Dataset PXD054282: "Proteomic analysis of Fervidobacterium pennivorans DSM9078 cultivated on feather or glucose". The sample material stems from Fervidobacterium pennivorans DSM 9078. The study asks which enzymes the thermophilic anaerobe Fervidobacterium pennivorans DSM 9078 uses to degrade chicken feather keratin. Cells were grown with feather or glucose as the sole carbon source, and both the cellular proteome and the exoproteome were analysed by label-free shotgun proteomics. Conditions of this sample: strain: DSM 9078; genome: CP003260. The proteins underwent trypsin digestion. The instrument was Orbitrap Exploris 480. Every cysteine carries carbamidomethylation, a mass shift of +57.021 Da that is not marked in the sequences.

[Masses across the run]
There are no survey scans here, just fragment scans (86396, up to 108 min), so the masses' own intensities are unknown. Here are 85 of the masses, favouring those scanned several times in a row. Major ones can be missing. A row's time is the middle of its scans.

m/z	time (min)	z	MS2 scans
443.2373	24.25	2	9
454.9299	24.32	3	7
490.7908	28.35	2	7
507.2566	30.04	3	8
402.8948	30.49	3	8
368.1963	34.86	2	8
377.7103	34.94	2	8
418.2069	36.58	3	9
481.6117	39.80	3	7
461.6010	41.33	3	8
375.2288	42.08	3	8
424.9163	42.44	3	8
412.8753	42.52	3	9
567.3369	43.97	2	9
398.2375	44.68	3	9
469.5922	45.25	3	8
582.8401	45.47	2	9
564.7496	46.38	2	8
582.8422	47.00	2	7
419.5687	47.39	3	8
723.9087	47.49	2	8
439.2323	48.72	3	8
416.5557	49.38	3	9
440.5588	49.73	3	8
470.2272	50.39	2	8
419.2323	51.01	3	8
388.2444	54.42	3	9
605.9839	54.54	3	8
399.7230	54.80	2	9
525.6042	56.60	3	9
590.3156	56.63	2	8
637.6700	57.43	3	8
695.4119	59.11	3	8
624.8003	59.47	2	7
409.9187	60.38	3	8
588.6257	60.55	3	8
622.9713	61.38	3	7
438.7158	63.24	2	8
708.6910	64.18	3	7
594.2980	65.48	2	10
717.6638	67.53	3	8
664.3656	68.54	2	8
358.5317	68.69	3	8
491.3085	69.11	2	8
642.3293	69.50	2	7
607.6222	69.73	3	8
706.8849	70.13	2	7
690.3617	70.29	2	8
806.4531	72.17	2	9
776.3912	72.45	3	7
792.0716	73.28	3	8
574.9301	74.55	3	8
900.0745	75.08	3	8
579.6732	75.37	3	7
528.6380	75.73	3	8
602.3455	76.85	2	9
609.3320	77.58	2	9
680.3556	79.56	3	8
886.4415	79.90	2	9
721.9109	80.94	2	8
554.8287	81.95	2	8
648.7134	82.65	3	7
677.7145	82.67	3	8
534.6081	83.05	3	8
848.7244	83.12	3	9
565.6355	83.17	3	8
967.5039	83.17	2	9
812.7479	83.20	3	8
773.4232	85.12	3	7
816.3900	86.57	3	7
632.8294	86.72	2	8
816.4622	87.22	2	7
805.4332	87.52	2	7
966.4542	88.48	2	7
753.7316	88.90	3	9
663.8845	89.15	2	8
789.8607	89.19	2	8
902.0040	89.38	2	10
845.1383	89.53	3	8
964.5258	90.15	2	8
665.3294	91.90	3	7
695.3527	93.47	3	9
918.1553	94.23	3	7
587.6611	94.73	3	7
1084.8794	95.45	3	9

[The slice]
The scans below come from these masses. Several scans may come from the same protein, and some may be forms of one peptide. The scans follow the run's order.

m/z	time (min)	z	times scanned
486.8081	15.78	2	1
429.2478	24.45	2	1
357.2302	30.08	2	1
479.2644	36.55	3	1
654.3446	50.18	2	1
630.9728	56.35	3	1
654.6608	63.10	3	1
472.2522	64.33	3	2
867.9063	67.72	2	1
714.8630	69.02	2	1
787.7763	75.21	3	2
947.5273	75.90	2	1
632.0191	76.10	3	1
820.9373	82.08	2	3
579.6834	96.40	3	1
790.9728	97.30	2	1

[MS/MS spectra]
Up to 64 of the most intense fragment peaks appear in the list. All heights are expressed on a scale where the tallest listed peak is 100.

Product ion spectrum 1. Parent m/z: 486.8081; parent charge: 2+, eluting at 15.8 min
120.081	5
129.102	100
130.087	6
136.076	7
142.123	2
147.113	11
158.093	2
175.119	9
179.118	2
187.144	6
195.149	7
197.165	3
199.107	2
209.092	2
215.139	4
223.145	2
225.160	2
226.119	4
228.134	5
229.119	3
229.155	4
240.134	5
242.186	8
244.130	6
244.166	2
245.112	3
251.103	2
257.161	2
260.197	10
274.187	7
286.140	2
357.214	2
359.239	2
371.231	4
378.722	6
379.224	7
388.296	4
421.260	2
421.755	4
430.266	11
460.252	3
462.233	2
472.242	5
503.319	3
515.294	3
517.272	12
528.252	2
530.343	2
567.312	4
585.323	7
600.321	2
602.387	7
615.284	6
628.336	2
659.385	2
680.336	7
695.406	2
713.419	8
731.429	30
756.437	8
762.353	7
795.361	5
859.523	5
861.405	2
Marked peaks: 147.113 y1 +K, 260.197 y2 +I, 388.296 y3 +K, 503.319 y4 +D, 602.387 y5 +V, 731.429 y6 +E, 859.523 y7 +K, 430.266 y7++, 242.186 b2 +LK, 371.231 b3 +E, 585.323 b5 +VD, 713.419 b6 +K, 357.214 b6++, 129.102 y1-H2O, 130.087 y1-NH3, 421.260 y7-H2O++, 421.755 y7-NH3++, 225.160 b2-NH3, 567.312 b5-H2O, 695.406 b6-H2O, 472.242 int(KEVD)
Candidate: LKEVDKIK (99%)
Source protein: histidine kinase (Ferpe_0203, H9UA11)

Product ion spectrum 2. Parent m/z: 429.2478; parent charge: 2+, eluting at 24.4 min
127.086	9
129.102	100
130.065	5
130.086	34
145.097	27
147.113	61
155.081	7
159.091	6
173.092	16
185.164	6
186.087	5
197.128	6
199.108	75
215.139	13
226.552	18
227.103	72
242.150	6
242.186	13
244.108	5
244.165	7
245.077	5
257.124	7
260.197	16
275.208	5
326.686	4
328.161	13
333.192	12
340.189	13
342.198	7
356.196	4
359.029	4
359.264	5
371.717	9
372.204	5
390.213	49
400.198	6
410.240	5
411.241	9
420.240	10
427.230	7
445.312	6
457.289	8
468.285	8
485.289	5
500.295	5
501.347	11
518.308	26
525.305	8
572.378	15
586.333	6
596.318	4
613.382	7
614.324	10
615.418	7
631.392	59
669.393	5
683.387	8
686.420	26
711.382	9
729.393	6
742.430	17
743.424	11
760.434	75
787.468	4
Marked peaks: 147.113 y1 +K, 333.192 y2 +W, 390.213 y3 +G, 518.308 y4 +K, 631.392 y5 +L, 760.434 y6 +E, 227.103 b2 +PE, 340.189 b3 +L, 468.285 b4 +K, 525.305 b5 +G, 711.382 b6 +W, 356.196 b6++, 129.102 y1-H2O, 130.086 y1-NH3, 500.295 y4-H2O, 742.430 y6-H2O, 371.717 y6-H2O++, 372.204 y6-NH3++, 199.108 a2, 683.387 a6, 420.240 precursor-H2O++, 242.186 int(LK), 244.108 int(GW), 485.289 int(LKGW), 159.091 imm W
Candidate: PELKGWK (99%)
Source protein: 2-oxoacid:acceptor oxidoreductase, delta subunit, pyruvate/2-ketoisovalerate family (Ferpe_1202, H9UCP7)

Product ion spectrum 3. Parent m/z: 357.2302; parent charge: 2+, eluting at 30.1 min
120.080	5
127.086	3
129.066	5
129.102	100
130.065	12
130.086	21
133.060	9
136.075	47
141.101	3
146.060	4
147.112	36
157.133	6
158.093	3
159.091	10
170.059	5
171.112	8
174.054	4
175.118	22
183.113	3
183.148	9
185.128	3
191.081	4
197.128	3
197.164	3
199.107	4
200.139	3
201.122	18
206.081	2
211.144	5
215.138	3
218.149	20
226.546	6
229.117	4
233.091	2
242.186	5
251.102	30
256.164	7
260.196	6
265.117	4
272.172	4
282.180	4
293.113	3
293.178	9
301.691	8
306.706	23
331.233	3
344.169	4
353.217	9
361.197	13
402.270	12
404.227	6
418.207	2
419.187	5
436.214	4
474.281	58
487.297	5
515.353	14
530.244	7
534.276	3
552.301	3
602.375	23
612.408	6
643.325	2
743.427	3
Marked peaks: 147.112 y1 +K, 260.196 y2 +I, 331.233 y3 +A, 402.270 y4 +A, 515.353 y5 +L, 612.408 y6 +P, 306.706 y6++, 199.107 b2 +TP, 129.102 y1-H2O, 130.086 y1-NH3, 242.186 y2-H2O, 171.112 a2
Candidate: TPLAAIK (95%)
Source protein: histidine kinase (Ferpe_0203, H9UA11)

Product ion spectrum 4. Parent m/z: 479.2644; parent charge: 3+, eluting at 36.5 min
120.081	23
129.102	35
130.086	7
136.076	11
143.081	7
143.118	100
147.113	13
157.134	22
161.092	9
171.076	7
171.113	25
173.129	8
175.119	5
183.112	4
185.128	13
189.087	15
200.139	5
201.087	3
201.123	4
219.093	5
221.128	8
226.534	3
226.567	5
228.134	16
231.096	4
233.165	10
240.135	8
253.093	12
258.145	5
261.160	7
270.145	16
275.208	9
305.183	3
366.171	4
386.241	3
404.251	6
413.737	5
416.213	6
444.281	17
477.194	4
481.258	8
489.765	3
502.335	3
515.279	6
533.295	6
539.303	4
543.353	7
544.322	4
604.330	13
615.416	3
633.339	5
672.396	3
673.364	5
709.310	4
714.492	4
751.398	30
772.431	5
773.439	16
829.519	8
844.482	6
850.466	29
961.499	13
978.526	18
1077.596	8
Marked peaks: 147.113 y1 +K, 275.208 y2 +K, 404.251 y3 +E, 533.295 y4 +E, 604.330 y5 +A, 751.398 y6 +F, 850.466 y7 +V, 978.526 y8 +Q, 489.765 y8++, 1077.596 y9 +V, 539.303 y9++, 633.339 y11++ +ST, 171.113 b2 +AV, 258.145 b3 +S, 129.102 y1-H2O, 130.086 y1-NH3, 386.241 y3-H2O, 515.279 y4-H2O, 961.499 y8-NH3, 481.258 y8-NH3++, 240.135 b3-H2O, 143.118 a2, 161.092 int(ST-CO), 171.076 int(ST-H2O), 173.129 int(TV-CO), 183.112 int(TV-H2O), 189.087 int(ST), 200.139 int(VQ-CO), 201.087 int(AE), 201.123 int(TV), 228.134 int(VQ), 416.213 int(STVQ), 120.081 imm F
Candidate: AVSTVQVFAEEKK (99%)
Source protein: histidine kinase (Ferpe_0203, H9UA11)
Another precursor seems to contribute: LATEVPTVK, 2+, precursor 479.28. Ions: 185.128 b2, 444.281 y4, 543.353 y5, 672.396 y6, 773.439 y7, 844.482 y8

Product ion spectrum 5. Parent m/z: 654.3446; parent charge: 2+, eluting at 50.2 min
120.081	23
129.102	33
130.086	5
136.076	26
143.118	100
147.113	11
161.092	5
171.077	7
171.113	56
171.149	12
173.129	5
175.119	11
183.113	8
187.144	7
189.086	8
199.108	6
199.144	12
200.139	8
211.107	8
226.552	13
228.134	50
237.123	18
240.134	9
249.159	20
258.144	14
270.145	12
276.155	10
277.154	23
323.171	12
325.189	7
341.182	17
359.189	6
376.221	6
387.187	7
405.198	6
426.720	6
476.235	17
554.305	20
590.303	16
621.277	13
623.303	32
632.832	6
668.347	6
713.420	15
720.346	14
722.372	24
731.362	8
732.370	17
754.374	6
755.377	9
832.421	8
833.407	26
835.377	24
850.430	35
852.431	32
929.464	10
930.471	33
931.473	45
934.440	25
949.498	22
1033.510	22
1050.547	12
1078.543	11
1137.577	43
Relative to scan 4, the neutral mass is about 128.10 Da lighter. Recurring here: that scan's b2, b3 and y1. Shifted by that mass: scan 4's y3 to 276.155 (y2 here), y4 to 405.198 (y3 here), y5 to 476.235 (y4 here), y6 to 623.303 (y5 here), y7 to 722.372 (y6 here).
Marked peaks: 147.113 y1 +K, 276.155 y2 +E, 405.198 y3 +E, 476.235 y4 +A, 623.303 y5 +F, 722.372 y6 +V, 850.430 y7 +Q, 949.498 y8 +V, 1050.547 y9 +T, 1137.577 y10 +S, 171.113 b2 +AV, 258.144 b3 +S, 359.189 b4 +T, 129.102 y1-H2O, 130.086 y1-NH3, 387.187 y3-H2O, 832.421 y7-H2O, 833.407 y7-NH3, 1033.510 y9-NH3, 240.134 b3-H2O, 341.182 b4-H2O, 143.118 a2, 161.092 int(ST-CO), 171.077 int(ST-H2O), 189.086 int(ST), 200.139 int(VQ-CO), 228.134 int(VQ), 120.081 imm F
Candidate: AVSTVQVFAEEK (99%)
Source protein: histidine kinase (Ferpe_0203, H9UA11)

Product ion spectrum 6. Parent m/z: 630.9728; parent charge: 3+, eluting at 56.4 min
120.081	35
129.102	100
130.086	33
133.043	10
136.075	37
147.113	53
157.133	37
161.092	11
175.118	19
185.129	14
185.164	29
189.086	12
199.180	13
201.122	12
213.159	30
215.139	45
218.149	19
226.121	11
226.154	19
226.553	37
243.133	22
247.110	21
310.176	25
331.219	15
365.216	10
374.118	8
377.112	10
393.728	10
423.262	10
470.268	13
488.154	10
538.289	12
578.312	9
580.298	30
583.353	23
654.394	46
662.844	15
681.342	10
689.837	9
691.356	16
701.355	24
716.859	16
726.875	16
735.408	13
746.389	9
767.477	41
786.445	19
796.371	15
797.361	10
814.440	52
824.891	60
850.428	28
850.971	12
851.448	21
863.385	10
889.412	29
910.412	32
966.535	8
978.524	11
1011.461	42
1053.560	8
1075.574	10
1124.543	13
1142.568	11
Marked peaks: 175.118 y1 +R, 331.219 y2 +R, 580.298 y9++, 716.859 y11++ +CL, 824.891 y13++ +SE, 889.412 y14++ +E, 243.133 b2 +IE, 1142.568 y9-NH3, 215.139 a2, 133.043 imm C(cam)
Candidate: IESECLPITIECDRR (90%)
Source protein: histidine kinase (Ferpe_0203, H9UA11)
Another precursor seems to contribute: TSNIRELPKDLQEFAK, 3+, precursor 630.34. Ions: 147.113 y1, 189.086 b2, 218.149 y2, 365.216 y3, 701.355 b6, 814.440 b7, 850.428 y7, 978.524 y8, 1075.574 y9

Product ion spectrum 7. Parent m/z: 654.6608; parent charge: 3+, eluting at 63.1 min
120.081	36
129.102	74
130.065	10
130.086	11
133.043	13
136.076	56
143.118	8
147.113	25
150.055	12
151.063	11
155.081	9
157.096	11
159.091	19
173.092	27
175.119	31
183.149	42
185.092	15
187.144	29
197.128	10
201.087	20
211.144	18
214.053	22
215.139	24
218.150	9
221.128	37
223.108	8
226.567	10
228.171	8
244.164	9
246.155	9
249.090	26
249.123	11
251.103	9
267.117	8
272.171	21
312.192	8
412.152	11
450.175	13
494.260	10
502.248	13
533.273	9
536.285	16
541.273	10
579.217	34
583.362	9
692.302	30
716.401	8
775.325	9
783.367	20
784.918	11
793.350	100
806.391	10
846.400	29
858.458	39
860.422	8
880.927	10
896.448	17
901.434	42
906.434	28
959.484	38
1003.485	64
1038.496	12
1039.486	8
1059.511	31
Marked peaks: 175.119 y1 +R, 450.175 y3 +CD, 579.217 y4 +E, 692.302 y5 +I, 793.350 y6 +T, 906.434 y7 +I, 1003.485 y8 +P, 502.248 y8++, 228.171 b2 +VK, 846.400 b7, 959.484 b8 +L, 211.144 b2-NH3, 312.192 int(PIT), 133.043 imm C(cam)
Candidate: VKIESECLPITIECDR (99%)
Source protein: histidine kinase (Ferpe_0203, H9UA11)

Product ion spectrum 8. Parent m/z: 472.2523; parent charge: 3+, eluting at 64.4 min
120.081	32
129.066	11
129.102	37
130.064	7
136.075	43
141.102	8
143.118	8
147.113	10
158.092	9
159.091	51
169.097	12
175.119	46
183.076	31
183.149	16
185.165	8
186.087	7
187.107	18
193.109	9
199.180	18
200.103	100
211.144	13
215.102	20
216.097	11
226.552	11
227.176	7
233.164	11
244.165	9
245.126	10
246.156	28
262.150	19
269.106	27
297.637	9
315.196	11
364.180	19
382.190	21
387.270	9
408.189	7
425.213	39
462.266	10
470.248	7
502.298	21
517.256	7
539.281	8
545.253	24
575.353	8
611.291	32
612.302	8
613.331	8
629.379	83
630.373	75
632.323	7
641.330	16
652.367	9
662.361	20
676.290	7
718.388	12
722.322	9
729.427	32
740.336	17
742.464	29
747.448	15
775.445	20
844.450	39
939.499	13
Marked peaks: 175.119 y1 +R, 641.330 y5, 939.499 y8 +ANI, 470.248 y8++, 216.097 b2 +TN, 158.092 y1-NH3, 612.302 b11-NH3++, 120.081 imm F
Candidate: TNFIANISHELR (90%)
Source protein: histidine kinase (Ferpe_0203, H9UA11)

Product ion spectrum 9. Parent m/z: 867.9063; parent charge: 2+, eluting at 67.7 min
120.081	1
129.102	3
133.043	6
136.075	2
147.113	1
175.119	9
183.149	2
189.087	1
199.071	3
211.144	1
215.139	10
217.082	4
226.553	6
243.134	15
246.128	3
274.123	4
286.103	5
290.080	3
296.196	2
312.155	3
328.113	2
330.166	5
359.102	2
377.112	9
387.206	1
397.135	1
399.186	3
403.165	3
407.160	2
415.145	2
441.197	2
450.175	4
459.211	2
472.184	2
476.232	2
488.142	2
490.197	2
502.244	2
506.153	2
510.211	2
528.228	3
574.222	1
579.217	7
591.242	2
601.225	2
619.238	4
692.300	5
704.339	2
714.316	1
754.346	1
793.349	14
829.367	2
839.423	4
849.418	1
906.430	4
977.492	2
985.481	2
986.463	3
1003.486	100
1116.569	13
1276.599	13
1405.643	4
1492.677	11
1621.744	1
Relative to scan 6, the neutral mass is about 156.10 Da lighter. Recurring here: scan 6's b2 and y1. Moved by the same mass, divided by the ion's charge: scan 6's y9++ to 502.244 (y8++ here).
Marked peaks: 175.119 y1 +R, 450.175 y3 +CD, 579.217 y4 +E, 692.300 y5 +I, 793.349 y6 +T, 906.430 y7 +I, 1003.486 y8 +P, 502.244 y8++, 1116.569 y9 +L, 1276.599 y10 +C, 1405.643 y11 +E, 1492.677 y12 +S, 243.134 b2 +IE, 330.166 b3 +S, 459.211 b4 +E, 619.238 b5 +C, 829.367 b7 +LP, 985.481 y8-H2O, 986.463 y8-NH3, 312.155 b3-H2O, 441.197 b4-H2O, 601.225 b5-H2O, 714.316 b6-H2O, 215.139 a2, 591.242 a5, 183.149 int(LP-CO), 189.087 int(ES-CO), 199.071 int(ES-H2O), 211.144 int(LP), 217.082 int(ES), 246.128 int(CL-CO), 274.123 int(CL), 290.080 int(EC), 359.102 int(SEC-H2O), 377.112 int(SEC), 403.165 int(ECL), 490.197 int(SECL), 506.153 int(ESEC), 133.043 imm C(cam)
Candidate: IESECLPITIECDR (99%)
Source protein: histidine kinase (Ferpe_0203, H9UA11)

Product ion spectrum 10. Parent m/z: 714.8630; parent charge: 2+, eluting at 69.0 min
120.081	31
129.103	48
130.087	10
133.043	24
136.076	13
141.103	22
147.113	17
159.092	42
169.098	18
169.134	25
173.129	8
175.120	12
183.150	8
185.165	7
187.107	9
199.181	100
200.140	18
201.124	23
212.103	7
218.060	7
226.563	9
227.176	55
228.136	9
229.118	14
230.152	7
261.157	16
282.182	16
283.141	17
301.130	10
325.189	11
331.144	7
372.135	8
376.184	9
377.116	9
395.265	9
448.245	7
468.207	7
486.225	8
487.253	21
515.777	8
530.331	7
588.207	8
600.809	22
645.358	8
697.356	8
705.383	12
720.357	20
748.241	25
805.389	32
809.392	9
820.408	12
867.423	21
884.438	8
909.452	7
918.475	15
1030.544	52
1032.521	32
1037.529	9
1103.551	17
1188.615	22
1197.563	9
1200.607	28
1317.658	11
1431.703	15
Marked peaks: 175.120 y1 +R, 530.331 y4 +IIE, 645.358 y5 +D, 805.389 y6 +C, 918.475 y7 +I, 1032.521 y8 +N, 1103.551 y9 +A, 1200.607 y10 +P, 600.809 y10++, 229.118 b2 +VE, 201.124 a2, 133.043 imm C(cam)
Candidate: VEPANICDIIER (99%)
Source protein: histidine kinase (Ferpe_0203, H9UA11)

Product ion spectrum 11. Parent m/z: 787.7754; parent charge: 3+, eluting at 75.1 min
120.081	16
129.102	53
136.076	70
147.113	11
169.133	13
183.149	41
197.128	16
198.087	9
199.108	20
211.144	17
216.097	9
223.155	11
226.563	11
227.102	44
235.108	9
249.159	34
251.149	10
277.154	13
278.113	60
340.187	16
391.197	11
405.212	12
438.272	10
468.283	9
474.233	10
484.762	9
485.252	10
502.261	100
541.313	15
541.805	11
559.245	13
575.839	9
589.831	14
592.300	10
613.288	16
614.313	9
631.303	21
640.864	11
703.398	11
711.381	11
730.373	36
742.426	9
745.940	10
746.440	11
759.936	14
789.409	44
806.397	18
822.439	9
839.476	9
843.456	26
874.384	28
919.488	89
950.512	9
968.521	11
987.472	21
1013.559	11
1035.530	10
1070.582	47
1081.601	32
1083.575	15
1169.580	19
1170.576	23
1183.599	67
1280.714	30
Relative to scan 2, the neutral mass is about 1503.82 Da heavier. The peaks in common include that scan's b2, b3, b4, b6 and y1.
Marked peaks: 147.113 y1 +K, 405.212 y4 +GNS, 502.261 y5 +P, 631.303 y6 +E, 730.373 y7 +V, 843.456 y8 +I, 1013.559 y10 +GL, 1070.582 y11 +G, 1280.714 y13 +PI, 640.864 y13++, 227.102 b2 +PE, 340.187 b3 +L, 468.283 b4 +K, 711.381 b6 +GW, 839.476 b7 +K, 968.521 b8 +E, 484.762 b8++, 1081.601 b9 +I, 589.831 b10++ +P, 703.398 b13++ +IGG, 759.936 b14++ +L, 129.102 y1-H2O, 613.288 y6-H2O, 950.512 b8-H2O, 199.108 a2, 438.272 int(PIGGL)
Candidate: PELKGWKEIPIGGLIVEPGNSK (99%)
Source protein: 2-oxoacid:acceptor oxidoreductase, delta subunit, pyruvate/2-ketoisovalerate family (Ferpe_1202, H9UCP7)

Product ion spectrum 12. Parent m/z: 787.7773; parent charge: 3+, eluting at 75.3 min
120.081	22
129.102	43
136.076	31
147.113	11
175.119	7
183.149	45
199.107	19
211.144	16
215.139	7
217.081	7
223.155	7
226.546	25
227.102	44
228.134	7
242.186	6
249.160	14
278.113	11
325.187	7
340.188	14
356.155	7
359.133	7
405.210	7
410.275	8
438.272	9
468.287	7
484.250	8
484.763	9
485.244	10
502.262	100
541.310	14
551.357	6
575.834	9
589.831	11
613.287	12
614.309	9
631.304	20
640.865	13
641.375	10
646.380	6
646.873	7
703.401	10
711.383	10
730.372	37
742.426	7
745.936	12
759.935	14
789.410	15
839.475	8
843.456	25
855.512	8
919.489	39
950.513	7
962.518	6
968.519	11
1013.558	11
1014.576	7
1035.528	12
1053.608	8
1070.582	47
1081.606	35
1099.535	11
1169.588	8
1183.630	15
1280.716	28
The same precursor as scan 11 and at about the same time. Shared peaks include that scan's y5, y6, y7, y8, y10, y11, y13 and y13++.
Marked peaks: 147.113 y1 +K, 405.210 y4 +GNS, 502.262 y5 +P, 631.304 y6 +E, 730.372 y7 +V, 843.456 y8 +I, 1013.558 y10 +GL, 1070.582 y11 +G, 1280.716 y13 +PI, 640.865 y13++, 227.102 b2 +PE, 340.188 b3 +L, 468.287 b4 +K, 711.383 b6 +GW, 839.475 b7 +K, 968.519 b8 +E, 484.763 b8++, 1081.606 b9 +I, 541.310 b9++, 589.831 b10++ +P, 646.380 b11++ +I, 703.401 b13++ +GG, 759.935 b14++ +L, 129.102 y1-H2O, 484.250 y5-H2O, 613.287 y6-H2O, 950.513 b8-H2O, 199.107 a2, 1053.608 a9, 183.149 int(IP-CO), 211.144 int(IP), 228.134 int(IGG), 242.186 int(LK), 325.187 int(PIGG), 356.155 int(PGNS), 438.272 int(PIGGL), 551.357 int(PIGGLI)
Candidate: PELKGWKEIPIGGLIVEPGNSK (99%)
Source protein: 2-oxoacid:acceptor oxidoreductase, delta subunit, pyruvate/2-ketoisovalerate family (Ferpe_1202, H9UCP7)

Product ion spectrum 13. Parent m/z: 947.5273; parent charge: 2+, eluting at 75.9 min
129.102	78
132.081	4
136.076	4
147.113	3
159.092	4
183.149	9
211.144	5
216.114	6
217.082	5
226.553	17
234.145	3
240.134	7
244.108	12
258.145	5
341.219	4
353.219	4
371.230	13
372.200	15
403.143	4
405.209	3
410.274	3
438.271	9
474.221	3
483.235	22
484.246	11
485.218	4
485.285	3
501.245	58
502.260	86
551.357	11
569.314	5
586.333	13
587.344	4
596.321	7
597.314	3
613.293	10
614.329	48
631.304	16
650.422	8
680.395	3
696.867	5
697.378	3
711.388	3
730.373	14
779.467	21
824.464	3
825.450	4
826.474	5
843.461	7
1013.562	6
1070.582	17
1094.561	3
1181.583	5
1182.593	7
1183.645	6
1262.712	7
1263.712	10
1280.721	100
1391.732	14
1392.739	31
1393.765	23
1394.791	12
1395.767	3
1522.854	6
Against scan 11, this peptide measures about 467.26 Da lighter. Recurring here: that scan's y4, y5, y6, y7, y8, y10, y11 and y13. Moved by the same mass: that scan's b8 to 501.245 (b4 here), b9 to 614.329 (b5 here).
Marked peaks: 147.113 y1 +K, 234.145 y2 +S, 405.209 y4 +GN, 502.260 y5 +P, 631.304 y6 +E, 730.373 y7 +V, 843.461 y8 +I, 1013.562 y10 +GL, 1070.582 y11 +G, 1280.721 y13 +PI, 1522.854 y15 +EI, 244.108 b2 +GW, 372.200 b3 +K, 501.245 b4 +E, 614.329 b5 +I, 711.388 b6 +P, 824.464 b7 +I, 129.102 y1-H2O, 484.246 y5-H2O, 613.293 y6-H2O, 825.450 y8-H2O, 1262.712 y13-H2O, 483.235 b4-H2O, 596.321 b5-H2O, 216.114 a2, 586.333 a5, 183.149 int(IP-CO), 211.144 int(IP), 240.134 int(KE-H2O), 258.145 int(KE), 341.219 int(IGGL), 353.219 int(KEI-H2O), 371.230 int(KEI), 438.271 int(PIGGL), 551.357 int(PIGGLI), 159.092 imm W, 1263.712 y13-H2O isotope
Candidate: GWKEIPIGGLIVEPGNSK (99%)
Source protein: 2-oxoacid:acceptor oxidoreductase, delta subunit, pyruvate/2-ketoisovalerate family (Ferpe_1202, H9UCP7)

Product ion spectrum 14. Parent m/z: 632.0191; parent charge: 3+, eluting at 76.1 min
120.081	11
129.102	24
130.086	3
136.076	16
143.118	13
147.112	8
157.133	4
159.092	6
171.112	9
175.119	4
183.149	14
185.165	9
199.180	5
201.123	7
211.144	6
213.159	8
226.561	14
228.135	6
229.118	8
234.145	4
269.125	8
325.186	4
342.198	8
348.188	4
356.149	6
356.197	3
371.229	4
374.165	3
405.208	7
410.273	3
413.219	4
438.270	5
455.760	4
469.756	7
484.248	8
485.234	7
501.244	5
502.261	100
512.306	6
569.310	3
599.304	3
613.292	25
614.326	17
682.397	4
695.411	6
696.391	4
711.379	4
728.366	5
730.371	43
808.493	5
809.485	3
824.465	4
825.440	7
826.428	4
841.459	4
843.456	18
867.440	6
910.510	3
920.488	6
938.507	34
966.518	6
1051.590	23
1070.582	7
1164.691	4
The same neutral mass as scan 13, in a different charge state and at about the same time. Shared peaks include that scan's b7, y1, y2, y4, y5, y7, y8 and y11.
Marked peaks: 147.112 y1 +K, 234.145 y2 +S, 348.188 y3 +N, 405.208 y4 +G, 502.261 y5 +P, 730.371 y7 +VE, 843.456 y8 +I, 1070.582 y11 +GGL, 501.244 b4, 614.326 b5 +I, 711.379 b6 +P, 356.197 b6++, 824.465 b7 +I, 938.507 b9 +GG, 469.756 b9++, 1051.590 b10 +L, 129.102 y1-H2O, 130.086 y1-NH3, 484.248 y5-H2O, 485.234 y5-NH3, 613.292 y6-H2O, 825.440 y8-H2O, 826.428 y8-NH3, 910.510 a9, 143.118 int(IG-CO), 171.112 int(IG), 183.149 int(IP-CO), 185.165 int(IV-CO), 201.123 int(VE-CO), 211.144 int(IP), 213.159 int(IV), 228.135 int(IGG), 229.118 int(VE), 269.125 int(PGN), 325.186 int(PIGG), 371.229 int(KEI), 438.270 int(PIGGL), 159.092 imm W
Candidate: GWKEIPIGGLIVEPGNSK (99%)
Source protein: 2-oxoacid:acceptor oxidoreductase, delta subunit, pyruvate/2-ketoisovalerate family (Ferpe_1202, H9UCP7)

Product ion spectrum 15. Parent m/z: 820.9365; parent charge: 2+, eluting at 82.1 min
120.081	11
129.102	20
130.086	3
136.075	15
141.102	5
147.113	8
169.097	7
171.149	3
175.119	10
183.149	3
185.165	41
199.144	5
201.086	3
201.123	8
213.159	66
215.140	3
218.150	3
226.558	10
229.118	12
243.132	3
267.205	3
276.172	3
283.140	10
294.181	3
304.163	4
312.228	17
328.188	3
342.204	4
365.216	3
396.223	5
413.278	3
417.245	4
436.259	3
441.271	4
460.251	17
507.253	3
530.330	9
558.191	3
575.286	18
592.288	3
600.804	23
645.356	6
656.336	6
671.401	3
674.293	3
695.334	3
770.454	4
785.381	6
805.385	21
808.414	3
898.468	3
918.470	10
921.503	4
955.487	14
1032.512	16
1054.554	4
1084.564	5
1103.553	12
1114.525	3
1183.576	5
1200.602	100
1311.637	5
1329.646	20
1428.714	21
Compared with scan 10, the neutral mass is about 212.15 Da heavier. The peaks in common include scan 10's y4, y5, y6, y7, y8, y9, y10 and y10++. Moved by the same mass: scan 10's b2 to 441.271 (b4 here).
Marked peaks: 175.119 y1 +R, 304.163 y2 +E, 417.245 y3 +I, 530.330 y4 +I, 645.356 y5 +D, 805.385 y6 +C, 918.470 y7 +I, 1032.512 y8 +N, 1103.553 y9 +A, 1200.602 y10 +P, 600.804 y10++, 1329.646 y11 +E, 1428.714 y12 +V, 213.159 b2 +IV, 312.228 b3 +V, 441.271 b4 +E, 1183.576 y10-NH3, 592.288 y10-NH3++, 1311.637 y11-H2O, 185.165 a2, 413.278 a4, 141.102 int(PA-CO), 169.097 int(PA), 171.149 int(VV-CO), 199.144 int(VV), 201.123 int(VE-CO), 215.140 int(IE-CO), 229.118 int(VE), 243.132 int(IE), 283.140 int(PAN), 328.188 int(VVE), 342.204 int(DII), 396.223 int(PANI)
Candidate: IVVEPANICDIIER (99%)
Source protein: histidine kinase (Ferpe_0203, H9UA11)
Another precursor seems to contribute: FKNPAIVYMNNDVGLEGYAAFK, 3+, precursor 821.08. Ions: 147.113 y1, 276.172 b2, 294.181 y2, 365.216 y3, 656.336 y6, 770.454 b7, 785.381 y7, 898.468 y8, 955.487 y9, 1054.554 y10

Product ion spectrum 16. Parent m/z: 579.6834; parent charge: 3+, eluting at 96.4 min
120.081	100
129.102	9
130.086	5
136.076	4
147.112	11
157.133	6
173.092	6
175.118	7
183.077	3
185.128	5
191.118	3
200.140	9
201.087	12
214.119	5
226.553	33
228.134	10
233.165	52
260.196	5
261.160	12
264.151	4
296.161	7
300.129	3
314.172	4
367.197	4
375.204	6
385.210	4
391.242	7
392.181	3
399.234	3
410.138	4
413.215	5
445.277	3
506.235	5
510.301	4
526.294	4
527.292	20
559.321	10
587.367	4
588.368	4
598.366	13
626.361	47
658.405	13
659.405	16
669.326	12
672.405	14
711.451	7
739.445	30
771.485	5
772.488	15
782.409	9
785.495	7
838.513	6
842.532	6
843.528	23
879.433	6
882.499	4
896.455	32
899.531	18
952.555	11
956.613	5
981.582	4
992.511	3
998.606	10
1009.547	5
Marked peaks: 147.112 y1 +K, 260.196 y2 +I, 445.277 y4 +NA, 559.321 y5 +N, 672.405 y6 +L, 785.495 y7 +L, 899.531 y8 +N, 998.606 y9 +V, 399.234 b3 +RIE, 527.292 b4 +Q, 264.151 b4++, 626.361 b5 +V, 739.445 b6 +I, 838.513 b7 +V, 952.555 b8 +N, 129.102 y1-H2O, 130.086 y1-NH3, 882.499 y8-NH3, 981.582 y9-NH3, 191.118 b3-H2O++, 598.366 a5, 711.451 a6, 300.129 int(NNA), 413.215 int(LNNA)
Candidate: RIEQVIVNLLNNAIK (99%)
Source protein: histidine kinase (Ferpe_0203, H9UA11)
Another precursor seems to contribute: EAIAIAWILR, 2+, precursor 578.35. Ions: 175.118 y1, 201.087 b2, 314.172 b3, 385.210 b4, 587.367 y4, 658.405 y5, 771.485 y6

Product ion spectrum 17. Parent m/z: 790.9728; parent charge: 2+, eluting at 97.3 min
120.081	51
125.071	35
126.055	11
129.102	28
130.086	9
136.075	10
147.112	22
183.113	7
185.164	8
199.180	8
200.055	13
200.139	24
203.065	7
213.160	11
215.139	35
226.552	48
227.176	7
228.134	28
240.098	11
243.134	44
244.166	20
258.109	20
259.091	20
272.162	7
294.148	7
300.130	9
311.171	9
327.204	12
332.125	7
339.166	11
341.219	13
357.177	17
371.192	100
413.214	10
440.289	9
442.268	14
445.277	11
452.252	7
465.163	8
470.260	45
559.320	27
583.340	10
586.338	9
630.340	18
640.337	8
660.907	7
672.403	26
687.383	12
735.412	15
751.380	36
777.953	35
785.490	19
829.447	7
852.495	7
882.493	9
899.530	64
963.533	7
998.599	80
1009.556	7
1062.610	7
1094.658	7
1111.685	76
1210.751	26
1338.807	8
Relative to scan 16, this peptide measures about 156.10 Da lighter. The peaks in common include that scan's y1, y4, y5, y6, y7, y8 and y9. Shifted by that mass: that scan's b3 to 243.134 (b2 here), b4 to 371.192 (b3 here), b5 to 470.260 (b4 here), b6 to 583.340 (b5 here).
Marked peaks: 147.112 y1 +K, 445.277 y4 +NAI, 559.320 y5 +N, 672.403 y6 +L, 785.490 y7 +L, 899.530 y8 +N, 998.599 y9 +V, 1111.685 y10 +I, 1210.751 y11 +V, 1338.807 y12 +Q, 243.134 b2 +IE, 371.192 b3 +Q, 470.260 b4 +V, 583.340 b5 +I, 129.102 y1-H2O, 130.086 y1-NH3, 1094.658 y10-NH3, 452.252 b4-H2O, 215.139 a2, 442.268 a4, 185.164 int(VI-CO), 199.180 int(LL-CO), 200.139 int(QV-CO), 213.160 int(VI), 227.176 int(LL), 228.134 int(QV), 240.098 int(EQ-H2O), 258.109 int(EQ), 300.130 int(NNA), 327.204 int(IVN), 339.166 int(EQV-H2O), 341.219 int(QVI), 357.177 int(EQV), 413.214 int(LNNA), 440.289 int(QVIV)
Candidate: IEQVIVNLLNNAIK (99%)
Source protein: histidine kinase (Ferpe_0203, H9UA11)

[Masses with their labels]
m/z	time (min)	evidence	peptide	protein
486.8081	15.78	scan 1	LKEVDKIK	histidine kinase (H9UA11)
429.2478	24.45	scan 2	PELKGWK	2-oxoacid:acceptor oxidoreductase, delta subunit, pyruvate/2-ketoisovalerate family (H9UCP7)
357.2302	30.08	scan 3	TPLAAIK	histidine kinase (H9UA11)
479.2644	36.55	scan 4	AVSTVQVFAEEKK	histidine kinase (H9UA11)
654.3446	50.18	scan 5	AVSTVQVFAEEK	histidine kinase (H9UA11)
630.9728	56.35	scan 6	IESECLPITIECDRR	histidine kinase (H9UA11)
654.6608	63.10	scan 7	VKIESECLPITIECDR	histidine kinase (H9UA11)
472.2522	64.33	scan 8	TNFIANISHELR	histidine kinase (H9UA11)
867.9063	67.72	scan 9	IESECLPITIECDR	histidine kinase (H9UA11)
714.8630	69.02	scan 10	VEPANICDIIER	histidine kinase (H9UA11)
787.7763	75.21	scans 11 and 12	PELKGWKEIPIGGLIVEPGNSK	2-oxoacid:acceptor oxidoreductase, delta subunit, pyruvate/2-ketoisovalerate family (H9UCP7)
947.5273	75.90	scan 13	GWKEIPIGGLIVEPGNSK	2-oxoacid:acceptor oxidoreductase, delta subunit, pyruvate/2-ketoisovalerate family (H9UCP7)
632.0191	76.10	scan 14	GWKEIPIGGLIVEPGNSK	2-oxoacid:acceptor oxidoreductase, delta subunit, pyruvate/2-ketoisovalerate family (H9UCP7)
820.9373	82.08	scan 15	IVVEPANICDIIER	histidine kinase (H9UA11)
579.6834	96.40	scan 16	RIEQVIVNLLNNAIK	histidine kinase (H9UA11)
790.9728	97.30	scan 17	IEQVIVNLLNNAIK	histidine kinase (H9UA11)

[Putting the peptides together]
- Scans 1, 3, 4, 5, 6, 7, 8, 9, 10, 15, 16 and 17: 12 peptides of histidine kinase (Ferpe_0203, H9UA11). These scans cover residues 235-261 and 311-369 of its 470 residues.
- Scans 2, 11, 12, 13 and 14: 3 peptides of 2-oxoacid:acceptor oxidoreductase, delta subunit, pyruvate/2-ketoisovalerate family (Ferpe_1202, H9UCP7). These scans cover residues 2-23 of its 116 residues.